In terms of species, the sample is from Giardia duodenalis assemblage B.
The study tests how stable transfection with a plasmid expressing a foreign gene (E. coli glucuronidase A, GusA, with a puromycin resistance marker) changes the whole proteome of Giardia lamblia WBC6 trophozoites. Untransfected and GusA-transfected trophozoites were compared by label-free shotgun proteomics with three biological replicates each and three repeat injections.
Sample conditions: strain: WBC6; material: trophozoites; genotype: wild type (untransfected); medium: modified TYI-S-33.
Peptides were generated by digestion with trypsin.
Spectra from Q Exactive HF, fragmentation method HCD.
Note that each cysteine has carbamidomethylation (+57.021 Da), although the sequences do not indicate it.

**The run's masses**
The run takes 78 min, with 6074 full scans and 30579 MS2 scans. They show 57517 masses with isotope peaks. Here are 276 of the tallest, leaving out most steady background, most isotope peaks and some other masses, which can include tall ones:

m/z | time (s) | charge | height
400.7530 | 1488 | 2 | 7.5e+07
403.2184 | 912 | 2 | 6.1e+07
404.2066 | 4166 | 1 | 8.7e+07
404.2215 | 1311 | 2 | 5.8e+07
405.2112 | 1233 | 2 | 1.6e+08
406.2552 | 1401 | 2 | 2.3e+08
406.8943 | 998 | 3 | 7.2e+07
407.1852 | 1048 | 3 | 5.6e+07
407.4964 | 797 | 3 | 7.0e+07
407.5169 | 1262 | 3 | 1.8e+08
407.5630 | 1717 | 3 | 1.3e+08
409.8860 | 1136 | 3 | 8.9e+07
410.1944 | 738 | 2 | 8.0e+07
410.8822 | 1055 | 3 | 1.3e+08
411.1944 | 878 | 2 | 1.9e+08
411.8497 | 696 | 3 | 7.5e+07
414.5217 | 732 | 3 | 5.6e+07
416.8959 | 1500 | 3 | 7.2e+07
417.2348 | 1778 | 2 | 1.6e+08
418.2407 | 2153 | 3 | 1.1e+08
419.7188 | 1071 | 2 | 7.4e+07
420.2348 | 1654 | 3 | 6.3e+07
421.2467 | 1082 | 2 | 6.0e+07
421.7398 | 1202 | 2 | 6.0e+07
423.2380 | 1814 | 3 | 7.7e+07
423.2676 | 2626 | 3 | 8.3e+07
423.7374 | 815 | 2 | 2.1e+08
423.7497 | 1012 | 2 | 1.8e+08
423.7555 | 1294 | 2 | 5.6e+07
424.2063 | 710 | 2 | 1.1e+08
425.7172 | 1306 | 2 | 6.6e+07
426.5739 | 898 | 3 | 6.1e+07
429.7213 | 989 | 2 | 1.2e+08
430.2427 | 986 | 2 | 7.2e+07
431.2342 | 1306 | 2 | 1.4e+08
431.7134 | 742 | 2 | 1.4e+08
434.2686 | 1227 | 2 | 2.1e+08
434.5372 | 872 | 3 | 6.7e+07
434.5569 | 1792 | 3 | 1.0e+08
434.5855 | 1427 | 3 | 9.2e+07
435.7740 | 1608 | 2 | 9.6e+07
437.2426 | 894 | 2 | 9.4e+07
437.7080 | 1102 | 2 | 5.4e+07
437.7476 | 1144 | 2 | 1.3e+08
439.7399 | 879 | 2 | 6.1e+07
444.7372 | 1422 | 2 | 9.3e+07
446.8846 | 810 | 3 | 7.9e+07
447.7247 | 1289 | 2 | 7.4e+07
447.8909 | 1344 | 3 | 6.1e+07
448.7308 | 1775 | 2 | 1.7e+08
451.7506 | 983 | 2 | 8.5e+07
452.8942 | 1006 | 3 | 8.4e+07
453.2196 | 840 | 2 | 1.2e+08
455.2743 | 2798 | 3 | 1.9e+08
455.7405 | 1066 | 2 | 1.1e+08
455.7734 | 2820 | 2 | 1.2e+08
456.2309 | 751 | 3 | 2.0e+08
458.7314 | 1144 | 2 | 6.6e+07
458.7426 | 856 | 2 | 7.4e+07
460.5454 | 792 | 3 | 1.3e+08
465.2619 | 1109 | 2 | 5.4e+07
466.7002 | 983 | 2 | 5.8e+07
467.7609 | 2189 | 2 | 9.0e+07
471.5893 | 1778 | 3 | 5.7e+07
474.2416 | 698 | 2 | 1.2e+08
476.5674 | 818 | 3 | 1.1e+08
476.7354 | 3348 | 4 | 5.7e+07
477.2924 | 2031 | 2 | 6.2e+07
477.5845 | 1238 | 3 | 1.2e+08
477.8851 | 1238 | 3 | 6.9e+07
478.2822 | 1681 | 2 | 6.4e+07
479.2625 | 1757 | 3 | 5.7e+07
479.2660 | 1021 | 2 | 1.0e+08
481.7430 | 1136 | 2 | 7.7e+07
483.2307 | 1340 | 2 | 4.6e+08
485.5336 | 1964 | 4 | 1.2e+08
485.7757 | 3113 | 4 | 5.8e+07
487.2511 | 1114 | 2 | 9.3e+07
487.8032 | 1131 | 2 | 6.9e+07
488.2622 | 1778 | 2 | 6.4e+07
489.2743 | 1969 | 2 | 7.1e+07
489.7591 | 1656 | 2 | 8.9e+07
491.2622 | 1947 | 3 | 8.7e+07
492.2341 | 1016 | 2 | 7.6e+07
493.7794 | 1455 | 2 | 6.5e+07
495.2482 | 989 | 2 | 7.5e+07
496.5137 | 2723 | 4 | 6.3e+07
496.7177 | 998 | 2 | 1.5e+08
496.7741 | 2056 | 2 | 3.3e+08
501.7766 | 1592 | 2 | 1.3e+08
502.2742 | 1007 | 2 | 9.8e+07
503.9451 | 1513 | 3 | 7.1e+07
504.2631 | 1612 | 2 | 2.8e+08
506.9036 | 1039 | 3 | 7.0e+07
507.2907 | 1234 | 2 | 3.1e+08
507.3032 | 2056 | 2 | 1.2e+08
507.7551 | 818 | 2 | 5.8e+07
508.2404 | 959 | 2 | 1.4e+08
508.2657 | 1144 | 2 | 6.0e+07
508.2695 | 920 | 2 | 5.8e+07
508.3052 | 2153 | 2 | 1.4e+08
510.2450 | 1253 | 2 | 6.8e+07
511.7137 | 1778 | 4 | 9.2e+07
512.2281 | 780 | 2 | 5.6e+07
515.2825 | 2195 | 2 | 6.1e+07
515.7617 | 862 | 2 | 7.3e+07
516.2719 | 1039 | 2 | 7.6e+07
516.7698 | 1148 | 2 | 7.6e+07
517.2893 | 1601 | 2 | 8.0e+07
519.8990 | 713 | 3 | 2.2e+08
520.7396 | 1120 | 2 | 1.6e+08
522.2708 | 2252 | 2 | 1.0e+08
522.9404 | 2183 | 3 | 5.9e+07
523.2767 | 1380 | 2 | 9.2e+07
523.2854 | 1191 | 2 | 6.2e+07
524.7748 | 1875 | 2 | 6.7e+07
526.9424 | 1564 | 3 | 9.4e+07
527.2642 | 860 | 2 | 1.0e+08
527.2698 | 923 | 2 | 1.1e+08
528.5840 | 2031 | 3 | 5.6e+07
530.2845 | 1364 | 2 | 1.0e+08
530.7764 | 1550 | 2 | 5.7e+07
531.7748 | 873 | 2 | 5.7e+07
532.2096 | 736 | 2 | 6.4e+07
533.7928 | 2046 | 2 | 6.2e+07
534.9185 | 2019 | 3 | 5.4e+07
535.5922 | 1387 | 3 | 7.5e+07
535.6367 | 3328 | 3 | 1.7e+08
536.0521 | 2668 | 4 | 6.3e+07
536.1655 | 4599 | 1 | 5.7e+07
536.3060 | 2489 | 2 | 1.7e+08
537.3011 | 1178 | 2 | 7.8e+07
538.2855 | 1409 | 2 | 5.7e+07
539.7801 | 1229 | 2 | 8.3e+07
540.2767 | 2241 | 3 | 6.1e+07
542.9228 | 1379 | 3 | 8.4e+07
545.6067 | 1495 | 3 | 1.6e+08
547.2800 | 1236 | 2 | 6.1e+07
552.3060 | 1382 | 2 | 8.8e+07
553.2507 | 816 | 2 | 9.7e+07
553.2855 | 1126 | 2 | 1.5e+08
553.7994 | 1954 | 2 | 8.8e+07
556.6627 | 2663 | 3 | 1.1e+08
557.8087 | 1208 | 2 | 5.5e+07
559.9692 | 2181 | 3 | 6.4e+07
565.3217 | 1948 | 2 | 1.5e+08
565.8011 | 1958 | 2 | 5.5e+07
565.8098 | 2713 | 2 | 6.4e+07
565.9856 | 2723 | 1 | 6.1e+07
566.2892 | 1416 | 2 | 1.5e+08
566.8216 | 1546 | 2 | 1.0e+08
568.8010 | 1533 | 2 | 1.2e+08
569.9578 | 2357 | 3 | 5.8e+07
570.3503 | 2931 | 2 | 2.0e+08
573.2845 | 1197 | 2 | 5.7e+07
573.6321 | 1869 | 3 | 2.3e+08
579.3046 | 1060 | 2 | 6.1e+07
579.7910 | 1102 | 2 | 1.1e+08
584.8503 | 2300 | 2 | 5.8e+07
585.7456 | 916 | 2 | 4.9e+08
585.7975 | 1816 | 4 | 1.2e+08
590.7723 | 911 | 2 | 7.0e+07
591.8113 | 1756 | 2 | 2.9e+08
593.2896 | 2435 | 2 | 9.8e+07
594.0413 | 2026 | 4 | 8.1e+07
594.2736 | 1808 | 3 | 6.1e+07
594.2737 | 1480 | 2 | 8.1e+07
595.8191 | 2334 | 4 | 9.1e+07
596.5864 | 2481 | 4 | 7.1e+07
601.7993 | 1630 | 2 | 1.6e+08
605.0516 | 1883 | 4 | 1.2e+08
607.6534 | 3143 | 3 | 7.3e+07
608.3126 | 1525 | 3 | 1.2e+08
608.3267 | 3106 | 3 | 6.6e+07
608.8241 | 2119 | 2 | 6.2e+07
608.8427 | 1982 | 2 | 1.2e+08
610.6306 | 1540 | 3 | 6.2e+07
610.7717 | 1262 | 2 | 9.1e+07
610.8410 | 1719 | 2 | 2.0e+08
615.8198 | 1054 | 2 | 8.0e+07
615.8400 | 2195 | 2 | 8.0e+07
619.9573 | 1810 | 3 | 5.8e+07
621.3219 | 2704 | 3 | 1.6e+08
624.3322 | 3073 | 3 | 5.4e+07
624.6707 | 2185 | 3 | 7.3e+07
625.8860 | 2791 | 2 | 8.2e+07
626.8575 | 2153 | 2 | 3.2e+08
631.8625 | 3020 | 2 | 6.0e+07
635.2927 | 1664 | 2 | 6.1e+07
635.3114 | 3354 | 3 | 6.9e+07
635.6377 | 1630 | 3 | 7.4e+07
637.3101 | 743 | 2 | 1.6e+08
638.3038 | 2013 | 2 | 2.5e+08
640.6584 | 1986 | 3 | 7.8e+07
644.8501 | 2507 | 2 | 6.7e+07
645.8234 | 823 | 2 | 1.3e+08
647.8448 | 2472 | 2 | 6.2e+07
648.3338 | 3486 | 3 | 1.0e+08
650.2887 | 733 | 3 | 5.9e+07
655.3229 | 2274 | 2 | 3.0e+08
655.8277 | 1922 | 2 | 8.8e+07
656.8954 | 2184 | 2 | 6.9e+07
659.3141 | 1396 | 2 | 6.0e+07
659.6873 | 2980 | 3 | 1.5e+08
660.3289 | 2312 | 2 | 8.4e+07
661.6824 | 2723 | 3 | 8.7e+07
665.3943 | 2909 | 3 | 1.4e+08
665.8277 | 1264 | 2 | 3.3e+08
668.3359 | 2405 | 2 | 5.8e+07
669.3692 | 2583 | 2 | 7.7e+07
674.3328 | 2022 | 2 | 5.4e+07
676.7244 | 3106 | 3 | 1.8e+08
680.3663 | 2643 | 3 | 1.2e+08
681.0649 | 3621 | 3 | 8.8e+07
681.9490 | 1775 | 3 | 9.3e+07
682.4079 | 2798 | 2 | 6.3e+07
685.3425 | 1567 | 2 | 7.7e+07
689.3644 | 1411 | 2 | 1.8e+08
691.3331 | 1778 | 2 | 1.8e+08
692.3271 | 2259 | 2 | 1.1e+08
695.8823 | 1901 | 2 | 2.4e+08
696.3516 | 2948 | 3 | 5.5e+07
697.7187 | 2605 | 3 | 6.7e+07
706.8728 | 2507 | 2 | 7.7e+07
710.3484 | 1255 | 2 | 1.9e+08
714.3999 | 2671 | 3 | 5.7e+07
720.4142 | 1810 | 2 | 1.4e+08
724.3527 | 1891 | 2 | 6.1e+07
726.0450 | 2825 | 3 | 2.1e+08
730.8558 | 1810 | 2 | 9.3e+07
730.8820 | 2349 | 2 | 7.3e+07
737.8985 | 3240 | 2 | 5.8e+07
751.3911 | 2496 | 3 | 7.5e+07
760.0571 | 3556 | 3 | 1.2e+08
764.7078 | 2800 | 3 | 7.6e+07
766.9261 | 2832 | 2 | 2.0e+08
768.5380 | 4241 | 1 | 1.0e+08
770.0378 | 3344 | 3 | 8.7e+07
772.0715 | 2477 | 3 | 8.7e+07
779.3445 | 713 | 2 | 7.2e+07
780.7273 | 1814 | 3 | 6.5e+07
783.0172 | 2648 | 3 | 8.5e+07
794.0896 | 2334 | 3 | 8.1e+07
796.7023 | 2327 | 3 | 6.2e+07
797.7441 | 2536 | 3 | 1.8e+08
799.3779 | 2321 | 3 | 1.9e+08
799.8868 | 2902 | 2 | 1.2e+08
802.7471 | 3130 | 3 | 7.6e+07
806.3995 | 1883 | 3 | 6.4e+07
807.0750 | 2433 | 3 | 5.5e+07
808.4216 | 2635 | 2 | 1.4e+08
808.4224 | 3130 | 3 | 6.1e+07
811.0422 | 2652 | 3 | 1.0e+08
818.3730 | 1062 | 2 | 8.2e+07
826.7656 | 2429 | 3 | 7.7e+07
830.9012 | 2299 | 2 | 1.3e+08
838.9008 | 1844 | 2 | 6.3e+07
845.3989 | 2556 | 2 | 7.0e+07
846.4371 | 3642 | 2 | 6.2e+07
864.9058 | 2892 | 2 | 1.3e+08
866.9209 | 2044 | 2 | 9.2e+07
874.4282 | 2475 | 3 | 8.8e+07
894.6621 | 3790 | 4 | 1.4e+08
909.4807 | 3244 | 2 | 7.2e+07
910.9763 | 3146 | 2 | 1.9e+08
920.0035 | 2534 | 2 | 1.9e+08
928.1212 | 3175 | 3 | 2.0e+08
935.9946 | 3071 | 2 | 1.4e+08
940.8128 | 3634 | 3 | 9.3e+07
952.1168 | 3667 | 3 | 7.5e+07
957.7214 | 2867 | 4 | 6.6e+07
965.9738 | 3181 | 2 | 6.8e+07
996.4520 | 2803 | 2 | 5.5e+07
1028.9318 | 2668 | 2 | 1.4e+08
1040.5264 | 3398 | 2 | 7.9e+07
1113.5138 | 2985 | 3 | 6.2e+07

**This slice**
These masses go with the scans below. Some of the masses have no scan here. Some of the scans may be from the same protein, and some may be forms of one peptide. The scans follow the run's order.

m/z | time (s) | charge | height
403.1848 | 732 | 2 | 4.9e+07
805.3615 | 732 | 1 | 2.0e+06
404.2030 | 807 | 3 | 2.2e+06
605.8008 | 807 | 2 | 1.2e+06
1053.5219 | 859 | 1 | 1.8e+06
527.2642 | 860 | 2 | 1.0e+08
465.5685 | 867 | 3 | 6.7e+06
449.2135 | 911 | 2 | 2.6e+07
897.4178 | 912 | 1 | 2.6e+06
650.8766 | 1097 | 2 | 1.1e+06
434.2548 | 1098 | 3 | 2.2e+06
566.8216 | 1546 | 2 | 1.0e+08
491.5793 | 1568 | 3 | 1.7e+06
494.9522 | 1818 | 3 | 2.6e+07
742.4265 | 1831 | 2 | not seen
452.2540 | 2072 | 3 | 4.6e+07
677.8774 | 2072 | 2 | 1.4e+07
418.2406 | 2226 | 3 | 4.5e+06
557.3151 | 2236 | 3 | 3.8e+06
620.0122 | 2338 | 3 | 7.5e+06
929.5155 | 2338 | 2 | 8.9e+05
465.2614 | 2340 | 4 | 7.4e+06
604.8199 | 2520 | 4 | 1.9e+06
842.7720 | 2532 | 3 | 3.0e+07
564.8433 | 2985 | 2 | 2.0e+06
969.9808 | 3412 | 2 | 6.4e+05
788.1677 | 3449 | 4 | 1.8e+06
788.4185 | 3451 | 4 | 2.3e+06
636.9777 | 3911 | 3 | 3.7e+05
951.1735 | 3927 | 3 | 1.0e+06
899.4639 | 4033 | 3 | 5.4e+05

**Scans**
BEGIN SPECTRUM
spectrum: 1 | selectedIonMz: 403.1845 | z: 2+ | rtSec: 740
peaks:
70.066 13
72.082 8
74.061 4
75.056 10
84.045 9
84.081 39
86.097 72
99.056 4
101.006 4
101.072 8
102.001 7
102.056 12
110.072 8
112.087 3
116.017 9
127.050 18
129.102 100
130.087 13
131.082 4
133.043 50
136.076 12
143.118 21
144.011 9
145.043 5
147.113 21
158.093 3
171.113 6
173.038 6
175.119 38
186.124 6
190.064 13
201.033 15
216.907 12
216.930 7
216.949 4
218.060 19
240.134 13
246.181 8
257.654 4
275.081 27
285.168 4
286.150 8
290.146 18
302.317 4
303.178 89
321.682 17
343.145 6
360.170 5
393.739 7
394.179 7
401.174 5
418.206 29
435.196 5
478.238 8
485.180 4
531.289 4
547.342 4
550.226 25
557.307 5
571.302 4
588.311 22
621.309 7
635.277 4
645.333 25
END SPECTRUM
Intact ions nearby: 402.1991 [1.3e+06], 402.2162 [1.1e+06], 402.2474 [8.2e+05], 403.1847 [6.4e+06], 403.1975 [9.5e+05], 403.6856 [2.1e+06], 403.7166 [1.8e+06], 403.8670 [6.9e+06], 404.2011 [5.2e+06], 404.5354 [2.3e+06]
Marked peaks: y1 at 175.12, y2 at 303.18, y3 at 418.21, y4 at 531.29, y5 at 588.31, y6 at 645.33, b2 at 218.06, b3 at 275.08, y1-NH3 at 158.09, y2-H2O at 285.17, y2-NH3 at 286.15, b5-H2O at 485.18, a1 at 133.04, a2 at 190.06, p-H2O^2 at 394.18, int(GI-CO) at 143.12, int(GI) at 171.11, immonium Q-NH3 at 84.05, immonium L/I at 86.10, immonium Q at 101.07, immonium R-NH3 at 112.09
Best candidate: CGGIDQR
Assignment confidence: confident

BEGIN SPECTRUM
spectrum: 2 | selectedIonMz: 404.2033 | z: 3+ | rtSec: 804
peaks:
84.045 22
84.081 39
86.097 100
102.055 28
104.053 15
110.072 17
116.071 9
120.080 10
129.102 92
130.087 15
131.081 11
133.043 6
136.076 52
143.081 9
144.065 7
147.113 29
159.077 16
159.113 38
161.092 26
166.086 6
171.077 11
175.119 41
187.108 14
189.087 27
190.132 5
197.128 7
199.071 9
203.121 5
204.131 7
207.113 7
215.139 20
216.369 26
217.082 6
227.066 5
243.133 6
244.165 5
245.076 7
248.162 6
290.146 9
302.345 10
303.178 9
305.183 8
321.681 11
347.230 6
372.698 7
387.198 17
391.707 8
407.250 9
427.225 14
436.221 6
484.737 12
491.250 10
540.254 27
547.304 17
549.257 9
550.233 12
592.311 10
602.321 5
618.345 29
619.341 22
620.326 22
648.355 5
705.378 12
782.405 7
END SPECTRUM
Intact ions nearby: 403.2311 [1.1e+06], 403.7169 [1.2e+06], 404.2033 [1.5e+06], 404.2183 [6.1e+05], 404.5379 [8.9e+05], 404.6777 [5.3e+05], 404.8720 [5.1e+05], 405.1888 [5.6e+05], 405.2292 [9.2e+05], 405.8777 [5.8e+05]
Marked peaks: y1 at 147.11, y2 at 248.16, y4 at 491.25, y5 at 619.34, y6 at 782.41, y6^2 at 391.71, y7^2 at 427.23, y8^2 at 484.74, y9^2 at 549.26, b2 at 243.13, y1-H2O at 129.10, y1-NH3 at 130.09, y2-NH3^2 at 116.07, y5-NH3 at 602.32, y9-H2O^2 at 540.25, a2 at 215.14, immonium E-H2O at 84.05, immonium K-NH3 at 84.08, immonium L/I at 86.10, immonium E at 102.06, immonium Y at 136.08
Best candidate: LEDAYKENTK
Assignment confidence: confident

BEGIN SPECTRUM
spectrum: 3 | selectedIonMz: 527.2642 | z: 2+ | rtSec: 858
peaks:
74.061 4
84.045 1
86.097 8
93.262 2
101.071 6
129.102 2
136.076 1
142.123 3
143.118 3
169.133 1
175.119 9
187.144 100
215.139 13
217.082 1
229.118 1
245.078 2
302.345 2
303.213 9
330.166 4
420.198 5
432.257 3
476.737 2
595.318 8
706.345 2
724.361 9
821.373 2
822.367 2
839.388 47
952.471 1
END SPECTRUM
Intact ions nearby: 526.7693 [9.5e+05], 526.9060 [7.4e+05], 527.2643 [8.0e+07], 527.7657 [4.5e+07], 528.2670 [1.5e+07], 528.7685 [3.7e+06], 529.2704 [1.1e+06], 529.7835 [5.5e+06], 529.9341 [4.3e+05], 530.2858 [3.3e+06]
Marked peaks: y1 at 175.12, y2 at 303.21, y3 at 432.26, y4 at 595.32, y5 at 724.36, y6 at 839.39, y6^2 at 420.20, y7 at 952.47, y7^2 at 476.74, b2 at 215.14, b3 at 330.17, y5-H2O at 706.35, y6-H2O at 821.37, y6-NH3 at 822.37, a1 at 74.06, a2 at 187.14, int(DE-CO) at 217.08, int(ID) at 229.12, int(DE) at 245.08, immonium E-H2O at 84.05, immonium L/I at 86.10, immonium Y at 136.08
Best candidate: TIDEYEKR
Assignment confidence: confident

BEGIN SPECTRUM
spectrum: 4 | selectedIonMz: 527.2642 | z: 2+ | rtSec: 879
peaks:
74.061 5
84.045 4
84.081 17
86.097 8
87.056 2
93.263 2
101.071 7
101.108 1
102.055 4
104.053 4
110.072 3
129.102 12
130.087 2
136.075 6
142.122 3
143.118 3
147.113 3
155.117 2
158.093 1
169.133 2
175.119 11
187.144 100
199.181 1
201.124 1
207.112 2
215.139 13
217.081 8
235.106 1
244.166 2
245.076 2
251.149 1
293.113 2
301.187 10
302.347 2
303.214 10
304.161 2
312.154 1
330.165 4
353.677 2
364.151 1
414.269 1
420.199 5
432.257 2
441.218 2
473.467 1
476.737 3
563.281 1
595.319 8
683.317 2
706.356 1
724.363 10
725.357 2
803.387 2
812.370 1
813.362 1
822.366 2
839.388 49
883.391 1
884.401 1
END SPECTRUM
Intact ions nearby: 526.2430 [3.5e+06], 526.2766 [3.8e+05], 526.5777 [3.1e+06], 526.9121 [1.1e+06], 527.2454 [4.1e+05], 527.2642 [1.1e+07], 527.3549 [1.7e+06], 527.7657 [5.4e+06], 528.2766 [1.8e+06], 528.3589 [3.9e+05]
The same precursor as scan 3 and at about the same time. The peaks in common include that scan's y1, y2, y3, y4, y5, y6, y6^2 and y7^2.
Marked peaks: y1 at 175.12, y2 at 303.21, y3 at 432.26, y4 at 595.32, y5 at 724.36, y6 at 839.39, y6^2 at 420.20, y7^2 at 476.74, b2 at 215.14, b3 at 330.17, y1-NH3 at 158.09, y5-H2O at 706.36, y5-H2O^2 at 353.68, y6-NH3 at 822.37, b3-H2O at 312.15, a1 at 74.06, a2 at 187.14, int(DE-CO) at 217.08, int(DE) at 245.08, int(EY) at 293.11, immonium E-H2O at 84.05, immonium K-NH3 at 84.08, immonium L/I at 86.10, immonium K at 101.11, immonium E at 102.06, immonium Y at 136.08
Best candidate: TIDEYEKR
Assignment confidence: confident

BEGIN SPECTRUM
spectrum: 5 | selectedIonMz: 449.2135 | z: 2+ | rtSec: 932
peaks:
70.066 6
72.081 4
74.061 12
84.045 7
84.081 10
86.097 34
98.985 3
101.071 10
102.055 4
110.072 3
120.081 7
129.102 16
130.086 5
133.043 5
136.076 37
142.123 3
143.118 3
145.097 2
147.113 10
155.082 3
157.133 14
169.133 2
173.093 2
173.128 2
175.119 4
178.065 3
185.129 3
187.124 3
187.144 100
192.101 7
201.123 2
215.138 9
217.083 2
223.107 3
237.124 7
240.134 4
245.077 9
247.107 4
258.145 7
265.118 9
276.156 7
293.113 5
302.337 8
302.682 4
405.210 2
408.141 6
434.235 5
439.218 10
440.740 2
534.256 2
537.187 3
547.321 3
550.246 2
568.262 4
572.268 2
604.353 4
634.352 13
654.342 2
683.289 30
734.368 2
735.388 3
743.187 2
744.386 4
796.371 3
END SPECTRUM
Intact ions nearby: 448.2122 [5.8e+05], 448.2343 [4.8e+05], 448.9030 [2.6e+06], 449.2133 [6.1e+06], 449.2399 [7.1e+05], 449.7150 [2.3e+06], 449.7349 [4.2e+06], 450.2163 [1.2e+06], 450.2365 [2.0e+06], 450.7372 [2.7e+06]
Against scan 3, the neutral mass is about 156.10 Da lighter. The peaks in common include that scan's b2. Moved by the same mass: that scan's y2 to 147.11 (y1 here), y3 to 276.16 (y2 here), y4 to 439.22 (y3 here), y5 to 568.26 (y4 here), y6 to 683.29 (y5 here).
Marked peaks: y1 at 147.11, y2 at 276.16, y3 at 439.22, y4 at 568.26, y5 at 683.29, y6 at 796.37, b2 at 215.14, y1-H2O at 129.10, y1-NH3 at 130.09, y2-H2O at 258.15, y4-H2O at 550.25, a1 at 74.06, a2 at 187.14, int(DE-CO) at 217.08, int(DE) at 245.08, int(EY-CO) at 265.12, int(EY) at 293.11, int(DEY) at 408.14, int(DEYE) at 537.19, immonium E-H2O at 84.05, immonium K-NH3 at 84.08, immonium L/I at 86.10, immonium E at 102.06, immonium Y at 136.08
Best candidate: TIDEYEK
Assignment confidence: confident

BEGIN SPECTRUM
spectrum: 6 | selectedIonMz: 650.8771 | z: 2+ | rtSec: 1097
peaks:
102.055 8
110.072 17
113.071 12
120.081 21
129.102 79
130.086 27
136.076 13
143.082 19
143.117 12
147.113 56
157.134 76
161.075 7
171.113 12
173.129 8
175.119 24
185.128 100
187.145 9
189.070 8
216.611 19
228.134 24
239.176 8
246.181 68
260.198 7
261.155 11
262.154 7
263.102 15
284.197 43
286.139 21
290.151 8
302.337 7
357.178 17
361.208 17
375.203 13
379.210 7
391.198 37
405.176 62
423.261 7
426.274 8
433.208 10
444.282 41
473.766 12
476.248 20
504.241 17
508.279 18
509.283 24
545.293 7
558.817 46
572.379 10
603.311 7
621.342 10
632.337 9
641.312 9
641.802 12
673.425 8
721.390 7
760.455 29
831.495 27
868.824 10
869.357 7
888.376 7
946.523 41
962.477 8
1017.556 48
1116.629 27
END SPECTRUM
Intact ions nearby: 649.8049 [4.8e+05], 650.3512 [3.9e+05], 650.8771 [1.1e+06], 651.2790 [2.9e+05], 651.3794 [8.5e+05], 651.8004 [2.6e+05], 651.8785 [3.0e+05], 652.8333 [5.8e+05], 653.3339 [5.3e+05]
Marked peaks: y1 at 147.11, y2 at 246.18, y4 at 444.28, y5 at 572.38, y6 at 673.43, y7 at 760.46, y8 at 831.50, y9 at 946.52, y9^2 at 473.77, y10 at 1017.56, y10^2 at 509.28, y11 at 1116.63, y11^2 at 558.82, b2 at 185.13, b3 at 284.20, y1-H2O at 129.10, y1-NH3 at 130.09, y4-H2O at 426.27, a2 at 157.13, int(VA-CO) at 143.12, int(VA) at 171.11, int(VAD) at 286.14, int(VADA) at 357.18
Best candidate: AIVADASTKPTVK
Assignment confidence: confident

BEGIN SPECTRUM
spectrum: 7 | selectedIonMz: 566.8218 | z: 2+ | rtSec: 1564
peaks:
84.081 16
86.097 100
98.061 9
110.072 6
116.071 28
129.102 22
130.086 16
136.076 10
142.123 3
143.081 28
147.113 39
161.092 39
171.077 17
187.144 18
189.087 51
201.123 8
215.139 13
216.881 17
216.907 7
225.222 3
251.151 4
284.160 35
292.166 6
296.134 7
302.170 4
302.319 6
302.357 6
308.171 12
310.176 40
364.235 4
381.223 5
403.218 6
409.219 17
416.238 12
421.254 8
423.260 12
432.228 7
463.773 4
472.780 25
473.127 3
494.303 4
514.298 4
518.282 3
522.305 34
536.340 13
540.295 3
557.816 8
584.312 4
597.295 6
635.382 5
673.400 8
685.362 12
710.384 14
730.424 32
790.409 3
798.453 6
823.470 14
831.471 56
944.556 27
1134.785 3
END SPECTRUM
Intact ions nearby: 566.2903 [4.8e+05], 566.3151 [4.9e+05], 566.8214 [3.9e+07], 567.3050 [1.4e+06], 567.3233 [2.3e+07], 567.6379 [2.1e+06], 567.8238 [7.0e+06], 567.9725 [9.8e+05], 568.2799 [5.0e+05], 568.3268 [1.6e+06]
Marked peaks: y1 at 147.11, y2 at 310.18, y3 at 423.26, y4 at 536.34, y5 at 673.40, y6 at 730.42, y7 at 831.47, y7^2 at 416.24, y8 at 944.56, y8^2 at 472.78, b2 at 189.09, b3 at 302.17, b4 at 403.22, b6 at 597.30, b7 at 710.38, b8 at 823.47, y1-H2O at 129.10, y1-NH3 at 130.09, y2-H2O at 292.17, y8-H2O^2 at 463.77, y9-H2O^2 at 514.30, b2-H2O at 171.08, b3-H2O at 284.16, a2 at 161.09, p-H2O^2 at 557.82, int(TL-CO) at 187.14, int(TL) at 215.14, int(HL) at 251.15, int(TGH) at 296.13, int(GHL) at 308.17, int(HLI) at 364.24, int(LTGH) at 409.22, int(GHLI) at 421.25, immonium K-NH3 at 84.08, immonium L/I at 86.10, immonium H at 110.07, immonium Y at 136.08
Best candidate: STLTGHLIYK
Assignment confidence: confident

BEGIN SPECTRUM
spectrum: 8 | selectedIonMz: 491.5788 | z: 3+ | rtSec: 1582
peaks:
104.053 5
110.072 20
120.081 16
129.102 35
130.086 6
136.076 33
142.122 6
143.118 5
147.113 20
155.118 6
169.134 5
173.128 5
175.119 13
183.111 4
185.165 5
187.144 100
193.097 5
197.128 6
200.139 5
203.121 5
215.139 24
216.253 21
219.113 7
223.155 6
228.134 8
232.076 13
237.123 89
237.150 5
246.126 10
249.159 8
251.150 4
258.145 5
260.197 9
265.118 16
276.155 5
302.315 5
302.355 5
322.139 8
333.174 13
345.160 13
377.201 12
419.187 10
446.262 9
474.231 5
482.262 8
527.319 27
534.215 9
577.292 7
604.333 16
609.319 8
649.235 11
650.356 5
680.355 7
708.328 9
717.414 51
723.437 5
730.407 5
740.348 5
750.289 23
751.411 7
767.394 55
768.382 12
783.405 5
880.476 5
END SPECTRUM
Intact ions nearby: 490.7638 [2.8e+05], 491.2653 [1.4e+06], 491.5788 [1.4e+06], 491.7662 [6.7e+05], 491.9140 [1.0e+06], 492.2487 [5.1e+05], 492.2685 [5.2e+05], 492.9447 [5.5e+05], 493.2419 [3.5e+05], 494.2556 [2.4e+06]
Marked peaks: y3 at 419.19, y4 at 534.22, y5 at 649.24, y6 at 750.29, b5 at 527.32, b7 at 723.44
Best candidate: KLDGLPVTDDDRE
Assignment confidence: fairly confident

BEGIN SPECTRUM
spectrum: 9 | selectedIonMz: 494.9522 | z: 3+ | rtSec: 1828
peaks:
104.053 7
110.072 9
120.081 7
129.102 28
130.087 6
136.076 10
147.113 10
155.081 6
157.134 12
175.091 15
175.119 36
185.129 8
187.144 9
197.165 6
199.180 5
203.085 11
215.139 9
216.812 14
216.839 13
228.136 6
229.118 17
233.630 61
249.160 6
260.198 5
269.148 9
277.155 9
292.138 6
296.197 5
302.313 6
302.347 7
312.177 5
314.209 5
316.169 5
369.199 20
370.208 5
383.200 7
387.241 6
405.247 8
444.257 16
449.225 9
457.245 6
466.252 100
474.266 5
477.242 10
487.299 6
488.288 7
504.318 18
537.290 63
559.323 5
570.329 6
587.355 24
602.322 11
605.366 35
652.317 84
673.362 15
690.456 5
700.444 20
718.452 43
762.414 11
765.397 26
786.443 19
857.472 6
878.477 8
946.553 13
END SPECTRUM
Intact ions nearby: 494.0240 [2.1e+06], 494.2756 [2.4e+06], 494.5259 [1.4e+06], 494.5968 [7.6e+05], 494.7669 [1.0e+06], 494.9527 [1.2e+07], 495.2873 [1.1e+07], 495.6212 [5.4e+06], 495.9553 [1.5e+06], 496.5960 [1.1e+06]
Marked peaks: y1 at 175.12, y2 at 312.18, y3 at 369.20, y4 at 466.25, y4^2 at 233.63, y5 at 537.29, y5^2 at 269.15, y6 at 652.32, y7 at 765.40, y7^2 at 383.20, y8 at 878.48, b3 at 405.25, b4 at 504.32, b5 at 605.37, b6 at 718.45, b8 at 946.55, y4-NH3 at 449.23, b3-H2O at 387.24, b5-H2O at 587.36, b6-H2O at 700.44, a6 at 690.46, int(PG) at 155.08, int(TI-CO) at 187.14, int(TI) at 215.14, int(ID) at 229.12, int(YI-CO) at 249.16, int(YI) at 277.16, int(PGH) at 292.14, int(IVT-H2O) at 296.20, int(IVT) at 314.21, immonium H at 110.07, immonium Y at 136.08
Best candidate: KYIVTIIDAPGHR
Assignment confidence: confident

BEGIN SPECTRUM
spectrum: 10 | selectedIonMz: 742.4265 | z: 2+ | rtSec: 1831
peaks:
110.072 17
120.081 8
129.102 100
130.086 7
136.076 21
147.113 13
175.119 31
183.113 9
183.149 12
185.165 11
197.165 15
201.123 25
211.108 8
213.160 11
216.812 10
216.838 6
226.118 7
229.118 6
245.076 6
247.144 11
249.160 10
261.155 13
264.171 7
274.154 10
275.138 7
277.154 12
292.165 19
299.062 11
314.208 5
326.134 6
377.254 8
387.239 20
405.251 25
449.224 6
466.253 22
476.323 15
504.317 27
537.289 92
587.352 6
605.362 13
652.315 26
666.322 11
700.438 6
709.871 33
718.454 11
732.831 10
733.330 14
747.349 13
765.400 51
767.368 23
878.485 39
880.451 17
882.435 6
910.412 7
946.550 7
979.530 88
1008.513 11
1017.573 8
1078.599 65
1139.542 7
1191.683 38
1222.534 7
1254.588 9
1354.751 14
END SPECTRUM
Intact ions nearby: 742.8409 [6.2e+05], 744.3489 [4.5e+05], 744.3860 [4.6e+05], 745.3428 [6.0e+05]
Marked peaks: y1 at 175.12, y4 at 466.25, y5 at 537.29, y6 at 652.32, y7 at 765.40, y8 at 878.49, y9 at 979.53, y10 at 1078.60, y11 at 1191.68, y12 at 1354.75, b2 at 292.17, b3 at 405.25, b4 at 504.32, b5 at 605.36, b6 at 718.45, b8 at 946.55, y4-NH3 at 449.22, b2-H2O at 274.15, b2-NH3 at 275.14, b3-H2O at 387.24, b5-H2O at 587.35, b6-H2O at 700.44, a2 at 264.17, a3 at 377.25, a4 at 476.32, int(VT-H2O) at 183.11, int(IV-CO) at 185.17, int(VT) at 201.12, int(IV) at 213.16, int(APG) at 226.12, int(ID) at 229.12, int(YI-CO) at 249.16, int(YI) at 277.15, int(IVT) at 314.21, immonium H at 110.07, immonium Y at 136.08
Best candidate: KYIVTIIDAPGHR as its M+1 isotope
Assignment confidence: confident

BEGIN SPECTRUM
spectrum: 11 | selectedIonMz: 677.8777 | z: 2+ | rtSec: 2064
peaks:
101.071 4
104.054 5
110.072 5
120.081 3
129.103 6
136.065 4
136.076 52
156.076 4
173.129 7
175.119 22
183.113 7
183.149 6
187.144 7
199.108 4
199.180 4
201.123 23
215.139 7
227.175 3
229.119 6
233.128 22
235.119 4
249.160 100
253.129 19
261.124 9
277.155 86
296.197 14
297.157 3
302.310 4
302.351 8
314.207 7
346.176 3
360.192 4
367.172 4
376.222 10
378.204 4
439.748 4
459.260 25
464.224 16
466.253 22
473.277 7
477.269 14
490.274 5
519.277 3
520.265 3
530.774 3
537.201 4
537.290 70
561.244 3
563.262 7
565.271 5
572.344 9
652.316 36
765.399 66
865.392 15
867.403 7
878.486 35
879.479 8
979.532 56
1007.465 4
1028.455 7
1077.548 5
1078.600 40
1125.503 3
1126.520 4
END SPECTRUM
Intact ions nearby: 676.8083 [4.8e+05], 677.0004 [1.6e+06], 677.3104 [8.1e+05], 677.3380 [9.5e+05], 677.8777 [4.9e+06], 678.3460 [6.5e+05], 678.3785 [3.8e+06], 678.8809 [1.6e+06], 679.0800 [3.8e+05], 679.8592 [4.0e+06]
Relative to scan 9, the neutral mass is about 128.09 Da lighter. The peaks in common include scan 9's y1, y4, y5, y6, y7 and y8. Shifted by that mass: scan 9's b3 to 277.16 (b2 here), b4 to 376.22 (b3 here), b5 to 477.27 (b4 here).
Marked peaks: y1 at 175.12, y4 at 466.25, y5 at 537.29, y6 at 652.32, y7 at 765.40, y8 at 878.49, y8^2 at 439.75, y9 at 979.53, y9^2 at 490.27, y10 at 1078.60, b2 at 277.16, b3 at 376.22, b4 at 477.27, y5-NH3 at 520.27, b4-H2O at 459.26, b5-H2O at 572.34, a2 at 249.16, int(VT-CO) at 173.13, int(VT-H2O) at 183.11, int(TI-CO) at 187.14, int(II-CO) at 199.18, int(VT) at 201.12, int(TI) at 215.14, int(II) at 227.18, int(ID) at 229.12, int(IVT-H2O) at 296.20, int(IVT) at 314.21, immonium H at 110.07, immonium Y at 136.08
Best candidate: YIVTIIDAPGHR
Assignment confidence: confident

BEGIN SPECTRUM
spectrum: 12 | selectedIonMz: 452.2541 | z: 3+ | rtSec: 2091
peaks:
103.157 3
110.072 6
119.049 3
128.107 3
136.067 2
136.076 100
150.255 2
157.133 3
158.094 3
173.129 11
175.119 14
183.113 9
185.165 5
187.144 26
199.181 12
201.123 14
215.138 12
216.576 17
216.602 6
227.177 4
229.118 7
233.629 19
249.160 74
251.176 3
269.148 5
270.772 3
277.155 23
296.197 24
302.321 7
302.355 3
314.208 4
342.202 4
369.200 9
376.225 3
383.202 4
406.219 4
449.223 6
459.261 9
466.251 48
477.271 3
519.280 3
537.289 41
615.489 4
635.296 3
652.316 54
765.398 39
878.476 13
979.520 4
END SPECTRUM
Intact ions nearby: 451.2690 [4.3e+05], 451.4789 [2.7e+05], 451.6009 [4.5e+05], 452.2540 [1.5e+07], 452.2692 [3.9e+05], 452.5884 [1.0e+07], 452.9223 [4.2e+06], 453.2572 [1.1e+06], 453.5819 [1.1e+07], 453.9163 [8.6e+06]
Same neutral mass as scan 11, in a different charge state and at about the same time. Shared peaks include that scan's b4, y1, y4, y5, y6, y7, y8 and y9.
Marked peaks: y1 at 175.12, y3 at 369.20, y4 at 466.25, y4^2 at 233.63, y5 at 537.29, y5^2 at 269.15, y6 at 652.32, y7 at 765.40, y7^2 at 383.20, y8 at 878.48, y9 at 979.52, b2 at 277.16, b3 at 376.23, b4 at 477.27, y1-NH3 at 158.09, y4-NH3 at 449.22, y6-NH3 at 635.30, b4-H2O at 459.26, a2 at 249.16, int(VT-CO) at 173.13, int(VT-H2O) at 183.11, int(TI-CO) at 187.14, int(II-CO) at 199.18, int(VT) at 201.12, int(TI) at 215.14, int(II) at 227.18, int(ID) at 229.12, int(IVT-H2O) at 296.20, int(IVT) at 314.21, int(IID) at 342.20, immonium H at 110.07, immonium Y at 136.08
Best candidate: YIVTIIDAPGHR
Assignment confidence: confident

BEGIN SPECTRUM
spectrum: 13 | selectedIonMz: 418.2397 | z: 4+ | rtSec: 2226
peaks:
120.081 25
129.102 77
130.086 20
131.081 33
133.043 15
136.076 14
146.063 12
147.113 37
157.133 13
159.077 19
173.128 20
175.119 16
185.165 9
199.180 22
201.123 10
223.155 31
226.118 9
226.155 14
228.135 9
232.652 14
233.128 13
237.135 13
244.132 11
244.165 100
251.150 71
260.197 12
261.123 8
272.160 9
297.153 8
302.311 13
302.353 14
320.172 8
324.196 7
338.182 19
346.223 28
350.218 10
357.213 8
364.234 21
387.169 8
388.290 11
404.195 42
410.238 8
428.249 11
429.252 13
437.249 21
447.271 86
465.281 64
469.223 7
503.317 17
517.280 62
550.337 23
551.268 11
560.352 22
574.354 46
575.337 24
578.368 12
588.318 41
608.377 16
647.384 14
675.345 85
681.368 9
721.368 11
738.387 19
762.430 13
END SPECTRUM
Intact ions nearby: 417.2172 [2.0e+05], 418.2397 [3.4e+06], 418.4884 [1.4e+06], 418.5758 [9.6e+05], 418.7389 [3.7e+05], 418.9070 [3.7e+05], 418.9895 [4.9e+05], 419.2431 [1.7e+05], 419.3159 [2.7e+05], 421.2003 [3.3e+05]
Marked peaks: y1 at 147.11, y2 at 260.20, y3 at 388.29, y4 at 503.32, y5 at 574.35, y7 at 762.43, b4 at 469.22, b6 at 681.37, y1-H2O at 129.10, y1-NH3 at 130.09
Best candidate: MSIHVLLNSTADKIK
Assignment confidence: fairly confident
Likely co-fragmented peptide: HLLTISALCPK, 3+, precursor 418.24. Ions: y2 at 244.17, b2 at 251.15, b3 at 364.23, y3 at 404.20, b4 at 465.28, y4 at 517.28, b5 at 578.37, y5 at 588.32, y6 at 675.35

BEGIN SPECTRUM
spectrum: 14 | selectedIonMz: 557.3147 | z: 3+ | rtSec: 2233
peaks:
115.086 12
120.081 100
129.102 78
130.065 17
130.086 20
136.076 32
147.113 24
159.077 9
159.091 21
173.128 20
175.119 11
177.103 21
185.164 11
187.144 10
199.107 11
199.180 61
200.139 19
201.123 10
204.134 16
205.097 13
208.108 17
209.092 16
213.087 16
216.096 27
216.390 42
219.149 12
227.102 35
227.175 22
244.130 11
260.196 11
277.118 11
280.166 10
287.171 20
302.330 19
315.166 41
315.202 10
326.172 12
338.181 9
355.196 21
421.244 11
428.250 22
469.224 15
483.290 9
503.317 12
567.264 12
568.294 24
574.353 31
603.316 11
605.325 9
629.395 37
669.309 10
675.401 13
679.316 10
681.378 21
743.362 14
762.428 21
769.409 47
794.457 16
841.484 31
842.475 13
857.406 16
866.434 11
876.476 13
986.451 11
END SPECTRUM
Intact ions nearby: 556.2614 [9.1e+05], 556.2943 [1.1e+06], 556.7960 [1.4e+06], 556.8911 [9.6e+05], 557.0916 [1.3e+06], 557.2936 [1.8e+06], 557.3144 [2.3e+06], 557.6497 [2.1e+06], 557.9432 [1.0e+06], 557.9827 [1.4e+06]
The same neutral mass as scan 13, at another charge and at about the same time. Recurring here: scan 13's b4, b6, y1, y2, y4, y5 and y7.
Marked peaks: y1 at 147.11, y2 at 260.20, y4 at 503.32, y5 at 574.35, y6 at 675.40, y7 at 762.43, y8 at 876.48, b4 at 469.22, b5 at 568.29, b6 at 681.38, b7 at 794.46, y1-H2O at 129.10, y1-NH3 at 130.09
Best candidate: MSIHVLLNSTADKIK
Assignment confidence: confident

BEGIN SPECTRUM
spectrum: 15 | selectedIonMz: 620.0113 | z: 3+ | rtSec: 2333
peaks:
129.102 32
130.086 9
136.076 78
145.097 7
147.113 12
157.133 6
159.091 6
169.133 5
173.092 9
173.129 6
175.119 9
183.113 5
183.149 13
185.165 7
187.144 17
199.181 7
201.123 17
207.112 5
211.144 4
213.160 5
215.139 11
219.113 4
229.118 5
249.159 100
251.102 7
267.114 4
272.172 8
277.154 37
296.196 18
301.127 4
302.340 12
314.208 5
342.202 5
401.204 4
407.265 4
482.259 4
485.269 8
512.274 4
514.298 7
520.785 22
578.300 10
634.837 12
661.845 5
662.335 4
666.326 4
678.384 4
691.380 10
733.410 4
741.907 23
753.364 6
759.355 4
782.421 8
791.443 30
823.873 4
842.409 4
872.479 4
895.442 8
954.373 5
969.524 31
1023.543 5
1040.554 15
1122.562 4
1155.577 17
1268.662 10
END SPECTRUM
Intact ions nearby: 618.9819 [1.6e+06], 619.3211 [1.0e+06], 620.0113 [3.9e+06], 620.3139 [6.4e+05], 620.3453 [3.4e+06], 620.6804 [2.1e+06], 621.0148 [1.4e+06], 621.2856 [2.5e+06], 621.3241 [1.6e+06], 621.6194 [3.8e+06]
Relative to scan 11, this peptide measures about 503.27 Da heavier. Recurring here: scan 11's b2. Moved by the same mass: scan 11's y1 to 678.38 (y5 here), y4 to 969.52 (y8 here), y5 to 1040.55 (y9 here), y6 to 1155.58 (y10 here), y7 to 1268.66 (y11 here).
Marked peaks: y1 at 147.11, y3 at 407.27, y5 at 678.38, y7 at 872.48, y8 at 969.52, y8^2 at 485.27, y9 at 1040.55, y9^2 at 520.79, y10 at 1155.58, y10^2 at 578.30, y11 at 1268.66, y11^2 at 634.84, y12^2 at 691.38, y13^2 at 741.91, y14^2 at 791.44, b2 at 277.15, y1-H2O at 129.10, y1-NH3 at 130.09, y9-NH3 at 1023.54, y9-NH3^2 at 512.27, y14-H2O^2 at 782.42, a2 at 249.16, int(VT-CO) at 173.13, int(VT-H2O) at 183.11, int(IV-CO) at 185.17, int(TI-CO) at 187.14, int(VT) at 201.12, int(IV) at 213.16, int(TI) at 215.14, int(ID) at 229.12, int(IVT-H2O) at 296.20, int(IVT) at 314.21, int(IID) at 342.20, immonium Y at 136.08
Best candidate: YIVTIIDAPGHRDFIK
Assignment confidence: confident

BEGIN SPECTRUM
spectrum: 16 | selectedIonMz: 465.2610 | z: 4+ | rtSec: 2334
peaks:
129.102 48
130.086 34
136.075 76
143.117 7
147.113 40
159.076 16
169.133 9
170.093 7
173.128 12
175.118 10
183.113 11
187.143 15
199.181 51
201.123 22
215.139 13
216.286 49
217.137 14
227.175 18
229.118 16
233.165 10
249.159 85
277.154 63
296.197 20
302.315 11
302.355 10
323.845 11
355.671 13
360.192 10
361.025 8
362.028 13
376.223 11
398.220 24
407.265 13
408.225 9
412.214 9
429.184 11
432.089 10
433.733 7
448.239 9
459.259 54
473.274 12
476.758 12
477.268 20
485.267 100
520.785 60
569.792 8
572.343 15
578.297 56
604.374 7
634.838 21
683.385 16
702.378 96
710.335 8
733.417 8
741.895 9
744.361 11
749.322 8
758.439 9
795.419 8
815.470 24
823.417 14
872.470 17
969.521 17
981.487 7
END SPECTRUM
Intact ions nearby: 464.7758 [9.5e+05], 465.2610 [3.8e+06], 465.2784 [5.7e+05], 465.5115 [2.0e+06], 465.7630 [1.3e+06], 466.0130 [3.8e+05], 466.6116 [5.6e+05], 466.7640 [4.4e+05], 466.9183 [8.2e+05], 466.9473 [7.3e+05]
The same neutral mass as scan 15, in a different charge state and at about the same time. Shared peaks include that scan's y3, y7, y8, y8^2, y9^2, y10^2, y11^2 and y13^2.
Marked peaks: y1 at 147.11, y3 at 407.27, y6^2 at 408.23, y7 at 872.47, y8 at 969.52, y8^2 at 485.27, y8^3 at 323.85, y9^2 at 520.79, y10^2 at 578.30, y11^2 at 634.84, y13^2 at 741.90, b2 at 277.15, b3 at 376.22, b4 at 477.27, y1-H2O at 129.10, y1-NH3 at 130.09, y8-NH3^2 at 476.76, y10-NH3^2 at 569.79, b4-H2O at 459.26, b5-H2O at 572.34, a2 at 249.16, int(VT-CO) at 173.13, int(VT-H2O) at 183.11, int(TI-CO) at 187.14, int(II-CO) at 199.18, int(VT) at 201.12, int(TI) at 215.14, int(II) at 227.18, int(ID) at 229.12, int(PGHR) at 448.24, int(PGHRDF) at 710.34, immonium Y at 136.08
Best candidate: YIVTIIDAPGHRDFIK
Assignment confidence: confident

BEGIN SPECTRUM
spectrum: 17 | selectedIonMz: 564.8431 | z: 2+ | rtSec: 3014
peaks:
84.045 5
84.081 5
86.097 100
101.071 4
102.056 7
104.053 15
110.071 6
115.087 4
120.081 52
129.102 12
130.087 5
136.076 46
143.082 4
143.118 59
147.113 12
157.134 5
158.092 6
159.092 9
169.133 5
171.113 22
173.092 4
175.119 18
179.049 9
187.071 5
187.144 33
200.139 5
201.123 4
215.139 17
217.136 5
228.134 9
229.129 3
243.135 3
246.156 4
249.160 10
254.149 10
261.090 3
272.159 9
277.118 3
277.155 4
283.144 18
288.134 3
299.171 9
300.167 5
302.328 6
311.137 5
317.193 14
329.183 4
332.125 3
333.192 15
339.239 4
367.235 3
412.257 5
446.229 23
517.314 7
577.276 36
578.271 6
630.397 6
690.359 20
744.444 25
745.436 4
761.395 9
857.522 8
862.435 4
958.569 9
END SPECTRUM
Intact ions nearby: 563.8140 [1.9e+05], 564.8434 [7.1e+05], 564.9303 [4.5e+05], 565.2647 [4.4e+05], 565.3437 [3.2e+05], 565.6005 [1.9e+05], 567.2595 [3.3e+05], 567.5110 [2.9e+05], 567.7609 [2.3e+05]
Marked peaks: y1 at 147.11, y2 at 333.19, y4 at 517.31, y5 at 630.40, y6 at 744.44, y7 at 857.52, y8 at 958.57, b2 at 171.11, b3 at 272.16, y1-H2O at 129.10, y1-NH3 at 130.09, b3-H2O at 254.15, b4-H2O at 367.24, a2 at 143.12, int(NIA) at 299.17, int(TIN) at 329.18, int(INIA) at 412.26, immonium K-NH3 at 84.08, immonium L/I at 86.10, immonium W at 159.09
Best candidate: GITINIALWK
Assignment confidence: confident

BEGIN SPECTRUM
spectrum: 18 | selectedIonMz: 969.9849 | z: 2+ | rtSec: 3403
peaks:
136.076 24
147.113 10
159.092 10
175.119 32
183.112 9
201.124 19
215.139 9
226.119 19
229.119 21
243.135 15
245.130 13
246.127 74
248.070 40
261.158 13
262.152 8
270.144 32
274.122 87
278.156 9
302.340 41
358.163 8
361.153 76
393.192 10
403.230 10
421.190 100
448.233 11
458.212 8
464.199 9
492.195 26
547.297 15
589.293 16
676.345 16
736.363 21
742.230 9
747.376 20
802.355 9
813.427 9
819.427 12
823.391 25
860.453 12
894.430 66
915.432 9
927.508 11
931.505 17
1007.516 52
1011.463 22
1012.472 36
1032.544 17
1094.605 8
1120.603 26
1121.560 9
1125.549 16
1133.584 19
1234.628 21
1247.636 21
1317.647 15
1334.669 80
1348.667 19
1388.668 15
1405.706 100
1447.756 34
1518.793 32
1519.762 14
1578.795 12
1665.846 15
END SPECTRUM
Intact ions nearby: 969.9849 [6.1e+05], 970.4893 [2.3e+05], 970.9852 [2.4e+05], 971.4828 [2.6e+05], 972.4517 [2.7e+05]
Marked peaks: y1 at 175.12, y3 at 403.23, y5 at 589.29, y6 at 736.36, y7 at 823.39, y8 at 894.43, y9 at 1007.52, y10 at 1120.60, y11 at 1234.63, y13 at 1405.71, y14 at 1518.79, y15 at 1665.85, b2 at 274.12, b3 at 421.19, y13-NH3 at 1388.67, b7-NH3 at 802.36, b8-NH3 at 915.43, a2 at 246.13, a3 at 393.19, int(EV-CO) at 201.12, int(EV) at 229.12, int(LF) at 261.16, int(EVE) at 358.16
Best candidate: CLFIGNNLIASFGEVER
Assignment confidence: fairly confident
Likely co-fragmented peptide: SCLMISNTTAIAEVWSR, 2+, precursor 969.98. Ions: b2 at 248.07, y2 at 262.15, b3 at 361.15, y3 at 448.23, b4 at 492.20, y4 at 547.30, y5 at 676.35, y6 at 747.38, y8 at 931.51, y9 at 1032.54, y11 at 1247.64, y12 at 1334.67, y13 at 1447.76, y14 at 1578.80

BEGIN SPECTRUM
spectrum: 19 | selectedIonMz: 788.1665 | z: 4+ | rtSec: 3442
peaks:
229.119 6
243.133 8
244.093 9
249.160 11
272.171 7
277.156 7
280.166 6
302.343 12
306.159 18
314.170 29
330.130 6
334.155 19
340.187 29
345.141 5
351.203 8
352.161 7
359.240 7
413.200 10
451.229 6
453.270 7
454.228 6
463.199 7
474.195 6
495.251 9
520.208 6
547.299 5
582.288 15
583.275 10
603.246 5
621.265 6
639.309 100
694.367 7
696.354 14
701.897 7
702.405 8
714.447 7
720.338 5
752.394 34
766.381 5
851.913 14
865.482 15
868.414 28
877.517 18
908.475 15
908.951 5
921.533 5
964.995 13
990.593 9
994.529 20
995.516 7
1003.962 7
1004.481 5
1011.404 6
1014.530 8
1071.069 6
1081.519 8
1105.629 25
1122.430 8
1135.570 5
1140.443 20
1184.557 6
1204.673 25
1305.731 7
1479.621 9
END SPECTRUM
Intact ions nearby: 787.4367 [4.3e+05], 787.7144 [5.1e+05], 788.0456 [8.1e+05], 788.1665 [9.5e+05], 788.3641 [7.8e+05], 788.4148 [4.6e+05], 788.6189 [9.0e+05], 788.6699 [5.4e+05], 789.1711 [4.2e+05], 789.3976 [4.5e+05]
Marked peaks: y6 at 720.34, y10 at 1184.56, y13^2 at 766.38, y15^2 at 851.91, y17^2 at 965.00, y18^2 at 1014.53, y19^2 at 1071.07, y24^3 at 908.48, b3 at 314.17, y6-NH3^2 at 352.16
Best candidate: LAELPDLQELVLIGNPLHQQHASTGNWR
Assignment confidence: fairly confident

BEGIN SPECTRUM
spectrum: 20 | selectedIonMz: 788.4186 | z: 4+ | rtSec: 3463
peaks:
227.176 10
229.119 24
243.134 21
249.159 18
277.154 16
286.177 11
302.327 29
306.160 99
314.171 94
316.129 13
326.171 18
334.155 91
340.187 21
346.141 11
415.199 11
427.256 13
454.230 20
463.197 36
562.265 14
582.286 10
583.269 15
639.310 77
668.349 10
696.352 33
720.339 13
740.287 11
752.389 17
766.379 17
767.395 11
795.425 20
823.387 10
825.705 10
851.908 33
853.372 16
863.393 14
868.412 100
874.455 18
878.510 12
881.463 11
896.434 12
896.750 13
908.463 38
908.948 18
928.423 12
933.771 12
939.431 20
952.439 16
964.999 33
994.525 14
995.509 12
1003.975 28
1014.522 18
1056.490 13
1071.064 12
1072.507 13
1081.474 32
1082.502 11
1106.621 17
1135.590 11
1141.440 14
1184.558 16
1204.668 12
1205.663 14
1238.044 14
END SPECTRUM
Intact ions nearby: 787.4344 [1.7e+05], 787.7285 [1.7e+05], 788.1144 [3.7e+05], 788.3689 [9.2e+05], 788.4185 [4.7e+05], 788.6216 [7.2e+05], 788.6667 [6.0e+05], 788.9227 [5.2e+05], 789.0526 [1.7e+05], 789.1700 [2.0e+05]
Marked peaks: y6 at 720.34, y8 at 928.42, y9 at 1056.49, y10 at 1184.56, y13^2 at 766.38, y14^2 at 823.39, y15^2 at 851.91, y16^2 at 908.46, y17^2 at 965.00, y18^2 at 1014.52, y19^2 at 1071.06, y20^2 at 1135.59, b3 at 314.17, b4 at 427.26, b11-NH3 at 1204.67, a3 at 286.18, int(LPD) at 326.17, int(ELP) at 340.19, int(PDLQ) at 454.23, int(PDLQE) at 583.27, int(PDLQEL) at 696.35, b11-NH3 13C at 1205.66
Best candidate: LAELPDLQELVLIGNPLHQQHASTGNWR as its M+1 isotope
Assignment confidence: fairly confident

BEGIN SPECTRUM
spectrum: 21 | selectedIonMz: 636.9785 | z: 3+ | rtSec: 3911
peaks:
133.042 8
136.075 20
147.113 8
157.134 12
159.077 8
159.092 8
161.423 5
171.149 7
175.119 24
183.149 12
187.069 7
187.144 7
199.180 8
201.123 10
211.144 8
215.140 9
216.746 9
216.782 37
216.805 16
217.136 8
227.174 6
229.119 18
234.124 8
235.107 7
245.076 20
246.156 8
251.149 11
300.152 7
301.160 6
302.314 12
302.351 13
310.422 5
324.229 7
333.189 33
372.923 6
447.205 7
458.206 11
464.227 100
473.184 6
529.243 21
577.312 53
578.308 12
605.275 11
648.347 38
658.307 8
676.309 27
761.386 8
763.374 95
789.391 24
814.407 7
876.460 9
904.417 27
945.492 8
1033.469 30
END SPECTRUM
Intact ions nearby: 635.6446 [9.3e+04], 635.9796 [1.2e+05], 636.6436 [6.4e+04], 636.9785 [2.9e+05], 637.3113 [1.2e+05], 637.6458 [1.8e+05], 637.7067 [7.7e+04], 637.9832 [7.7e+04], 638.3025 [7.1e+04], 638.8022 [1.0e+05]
Marked peaks: y1 at 175.12, y2 at 246.16, y3 at 333.19, y4 at 464.23, y5 at 577.31, y6 at 648.35, y7 at 763.37, y8 at 876.46, b5 at 529.24, b6 at 676.31, b7 at 789.39, b8 at 904.42, b9 at 1033.47, y4-NH3 at 447.21, b6-H2O at 658.31, int(SA) at 159.08, int(DA) at 187.07, int(ID-CO) at 201.12, int(ID) at 229.12, int(DE) at 245.08, int(PSCI) at 458.21, int(DEID) at 473.18, int(PSCIF) at 605.28, immonium C(cam) at 133.04
Best candidate: APSCIFIDEIDAIMSAR
Assignment confidence: confident

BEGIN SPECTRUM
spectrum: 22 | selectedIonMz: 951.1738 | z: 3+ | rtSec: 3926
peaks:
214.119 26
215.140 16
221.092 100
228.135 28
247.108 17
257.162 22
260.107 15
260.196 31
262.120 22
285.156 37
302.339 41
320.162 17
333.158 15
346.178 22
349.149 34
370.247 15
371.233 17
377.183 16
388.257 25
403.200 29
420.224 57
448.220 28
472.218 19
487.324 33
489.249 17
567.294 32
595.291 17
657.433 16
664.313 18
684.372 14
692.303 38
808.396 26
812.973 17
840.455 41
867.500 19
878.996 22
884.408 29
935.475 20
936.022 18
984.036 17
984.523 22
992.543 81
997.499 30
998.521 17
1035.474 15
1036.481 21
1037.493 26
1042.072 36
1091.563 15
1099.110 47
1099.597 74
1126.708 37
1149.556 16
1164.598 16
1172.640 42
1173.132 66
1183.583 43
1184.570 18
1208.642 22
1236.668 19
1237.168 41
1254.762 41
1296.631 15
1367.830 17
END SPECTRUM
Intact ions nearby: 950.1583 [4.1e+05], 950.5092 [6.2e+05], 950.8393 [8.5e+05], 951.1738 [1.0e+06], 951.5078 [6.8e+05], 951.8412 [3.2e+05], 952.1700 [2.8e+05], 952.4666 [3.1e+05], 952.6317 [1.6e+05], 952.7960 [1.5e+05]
Marked peaks: y7 at 884.41, y8 at 997.50, y9 at 1183.58, b6 at 684.37, b8 at 840.46, b17^2 at 984.04, a3 at 371.23
Best candidate: RIEGLDGVKDTLEQLWISYNMIEK as its M+1 isotope
Assignment confidence: tentative

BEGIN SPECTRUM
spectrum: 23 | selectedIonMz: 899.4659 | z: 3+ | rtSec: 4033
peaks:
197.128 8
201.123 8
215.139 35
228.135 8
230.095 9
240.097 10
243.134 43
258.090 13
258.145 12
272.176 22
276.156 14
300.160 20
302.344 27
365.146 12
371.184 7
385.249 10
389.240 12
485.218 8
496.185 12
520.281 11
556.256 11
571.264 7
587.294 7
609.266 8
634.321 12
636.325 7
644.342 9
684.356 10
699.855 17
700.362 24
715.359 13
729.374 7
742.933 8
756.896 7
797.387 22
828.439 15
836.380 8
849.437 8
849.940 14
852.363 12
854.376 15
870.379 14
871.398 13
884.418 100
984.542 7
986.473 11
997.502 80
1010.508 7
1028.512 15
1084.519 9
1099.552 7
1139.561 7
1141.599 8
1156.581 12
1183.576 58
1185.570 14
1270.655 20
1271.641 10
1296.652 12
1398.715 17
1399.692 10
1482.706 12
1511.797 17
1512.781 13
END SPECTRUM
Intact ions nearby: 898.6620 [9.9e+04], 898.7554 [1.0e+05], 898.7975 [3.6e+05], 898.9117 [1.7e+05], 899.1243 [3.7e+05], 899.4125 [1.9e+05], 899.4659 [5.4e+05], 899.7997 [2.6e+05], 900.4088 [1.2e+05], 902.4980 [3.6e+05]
Marked peaks: y2 at 276.16, y3 at 389.24, y4 at 520.28, y5 at 634.32, y6 at 797.39, y7 at 884.42, y8 at 997.50, y9 at 1183.58, y10 at 1296.65, b2 at 243.13, b3 at 300.16, b7 at 684.36, b10 at 1028.51, b11 at 1141.60, b12 at 1270.66, b13 at 1398.72, b13^2 at 699.86, b14 at 1511.80, b15^2 at 849.44, y2-H2O at 258.15, b10-H2O at 1010.51, a2 at 215.14, int(IS) at 201.12, int(SYN) at 365.15, int(SYNM) at 496.19, b13^2 13C at 700.36, b15^2 13C at 849.94
Best candidate: IEGLDGVKDTLEQLWISYNMIEK as its M+2 isotope
Assignment confidence: confident

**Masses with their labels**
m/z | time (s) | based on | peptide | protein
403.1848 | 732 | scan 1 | CGGIDQR | Elongation factor 1-alpha (A0A132NMZ1)
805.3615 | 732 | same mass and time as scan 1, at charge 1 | CGGIDQR | Elongation factor 1-alpha (A0A132NMZ1)
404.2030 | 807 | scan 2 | LEDAYKENTK | -
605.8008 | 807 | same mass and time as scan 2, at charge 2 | LEDAYKENTK | -
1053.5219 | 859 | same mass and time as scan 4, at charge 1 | TIDEYEKR | Elongation factor 1-alpha (A0A132NMZ1)
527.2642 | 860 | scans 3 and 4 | TIDEYEKR | Elongation factor 1-alpha (A0A132NMZ1)
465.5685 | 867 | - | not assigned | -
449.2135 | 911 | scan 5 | TIDEYEK | Elongation factor 1-alpha (A0A132NMZ1)
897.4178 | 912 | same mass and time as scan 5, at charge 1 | TIDEYEK | Elongation factor 1-alpha (A0A132NMZ1)
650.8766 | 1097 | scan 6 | AIVADASTKPTVK | -
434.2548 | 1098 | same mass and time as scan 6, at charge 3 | AIVADASTKPTVK | -
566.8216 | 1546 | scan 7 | STLTGHLIYK | Elongation factor 1-alpha (A0A132NMZ1)
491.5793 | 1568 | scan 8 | KLDGLPVTDDDRE | Dynein axonemal light chain 1 (A0A132NM43)
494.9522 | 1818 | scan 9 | KYIVTIIDAPGHR | Elongation factor 1-alpha (A0A132NMZ1)
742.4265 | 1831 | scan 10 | KYIVTIIDAPGHR as its M+1 isotope | Elongation factor 1-alpha (A0A132NMZ1)
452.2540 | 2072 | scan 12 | YIVTIIDAPGHR | Elongation factor 1-alpha (A0A132NMZ1)
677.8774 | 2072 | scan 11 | YIVTIIDAPGHR | Elongation factor 1-alpha (A0A132NMZ1)
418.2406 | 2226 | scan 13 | MSIHVLLNSTADKIK | -
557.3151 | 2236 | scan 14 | MSIHVLLNSTADKIK | -
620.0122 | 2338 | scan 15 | YIVTIIDAPGHRDFIK | Elongation factor 1-alpha (A0A132NMZ1)
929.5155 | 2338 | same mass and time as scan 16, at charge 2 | YIVTIIDAPGHRDFIK | Elongation factor 1-alpha (A0A132NMZ1)
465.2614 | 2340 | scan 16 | YIVTIIDAPGHRDFIK | Elongation factor 1-alpha (A0A132NMZ1)
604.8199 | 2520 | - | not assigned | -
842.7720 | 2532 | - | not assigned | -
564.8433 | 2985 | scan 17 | GITINIALWK | Elongation factor 1-alpha (A0A132NMZ1)
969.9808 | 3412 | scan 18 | CLFIGNNLIASFGEVER | Dynein axonemal light chain 1 (A0A132NM43)
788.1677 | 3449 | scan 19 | LAELPDLQELVLIGNPLHQQHASTGNWR | Dynein axonemal light chain 1 (A0A132NM43)
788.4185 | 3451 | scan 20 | LAELPDLQELVLIGNPLHQQHASTGNWR as its M+1 isotope | Dynein axonemal light chain 1 (A0A132NM43)
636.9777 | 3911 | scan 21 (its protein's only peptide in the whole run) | APSCIFIDEIDAIMSAR | KATNA1 (rests on one peptide)
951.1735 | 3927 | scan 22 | RIEGLDGVKDTLEQLWISYNMIEK as its M+1 isotope (uncertain) | Dynein axonemal light chain 1 (A0A132NM43), if the peptide is right
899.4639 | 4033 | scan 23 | IEGLDGVKDTLEQLWISYNMIEK as its M+2 isotope | Dynein axonemal light chain 1 (A0A132NM43)

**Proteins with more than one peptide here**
- Scans 1, 3, 4, 5, 7, 9, 10, 11, 12, 15, 16 and 17: 8 peptides of Elongation factor 1-alpha (QR46_4633, A0A132NMZ1). These scans cover residues 21-45, 70-79 and 84-100 of its 459 residues.
- Scans 8, 18, 19, 20 and 23: 4 peptides of Dynein axonemal light chain 1 (QR46_4901, A0A132NM43). These scans cover residues 85-107, 119-163 and 175-187 of its 187 residues. Scan 22 may belong here too.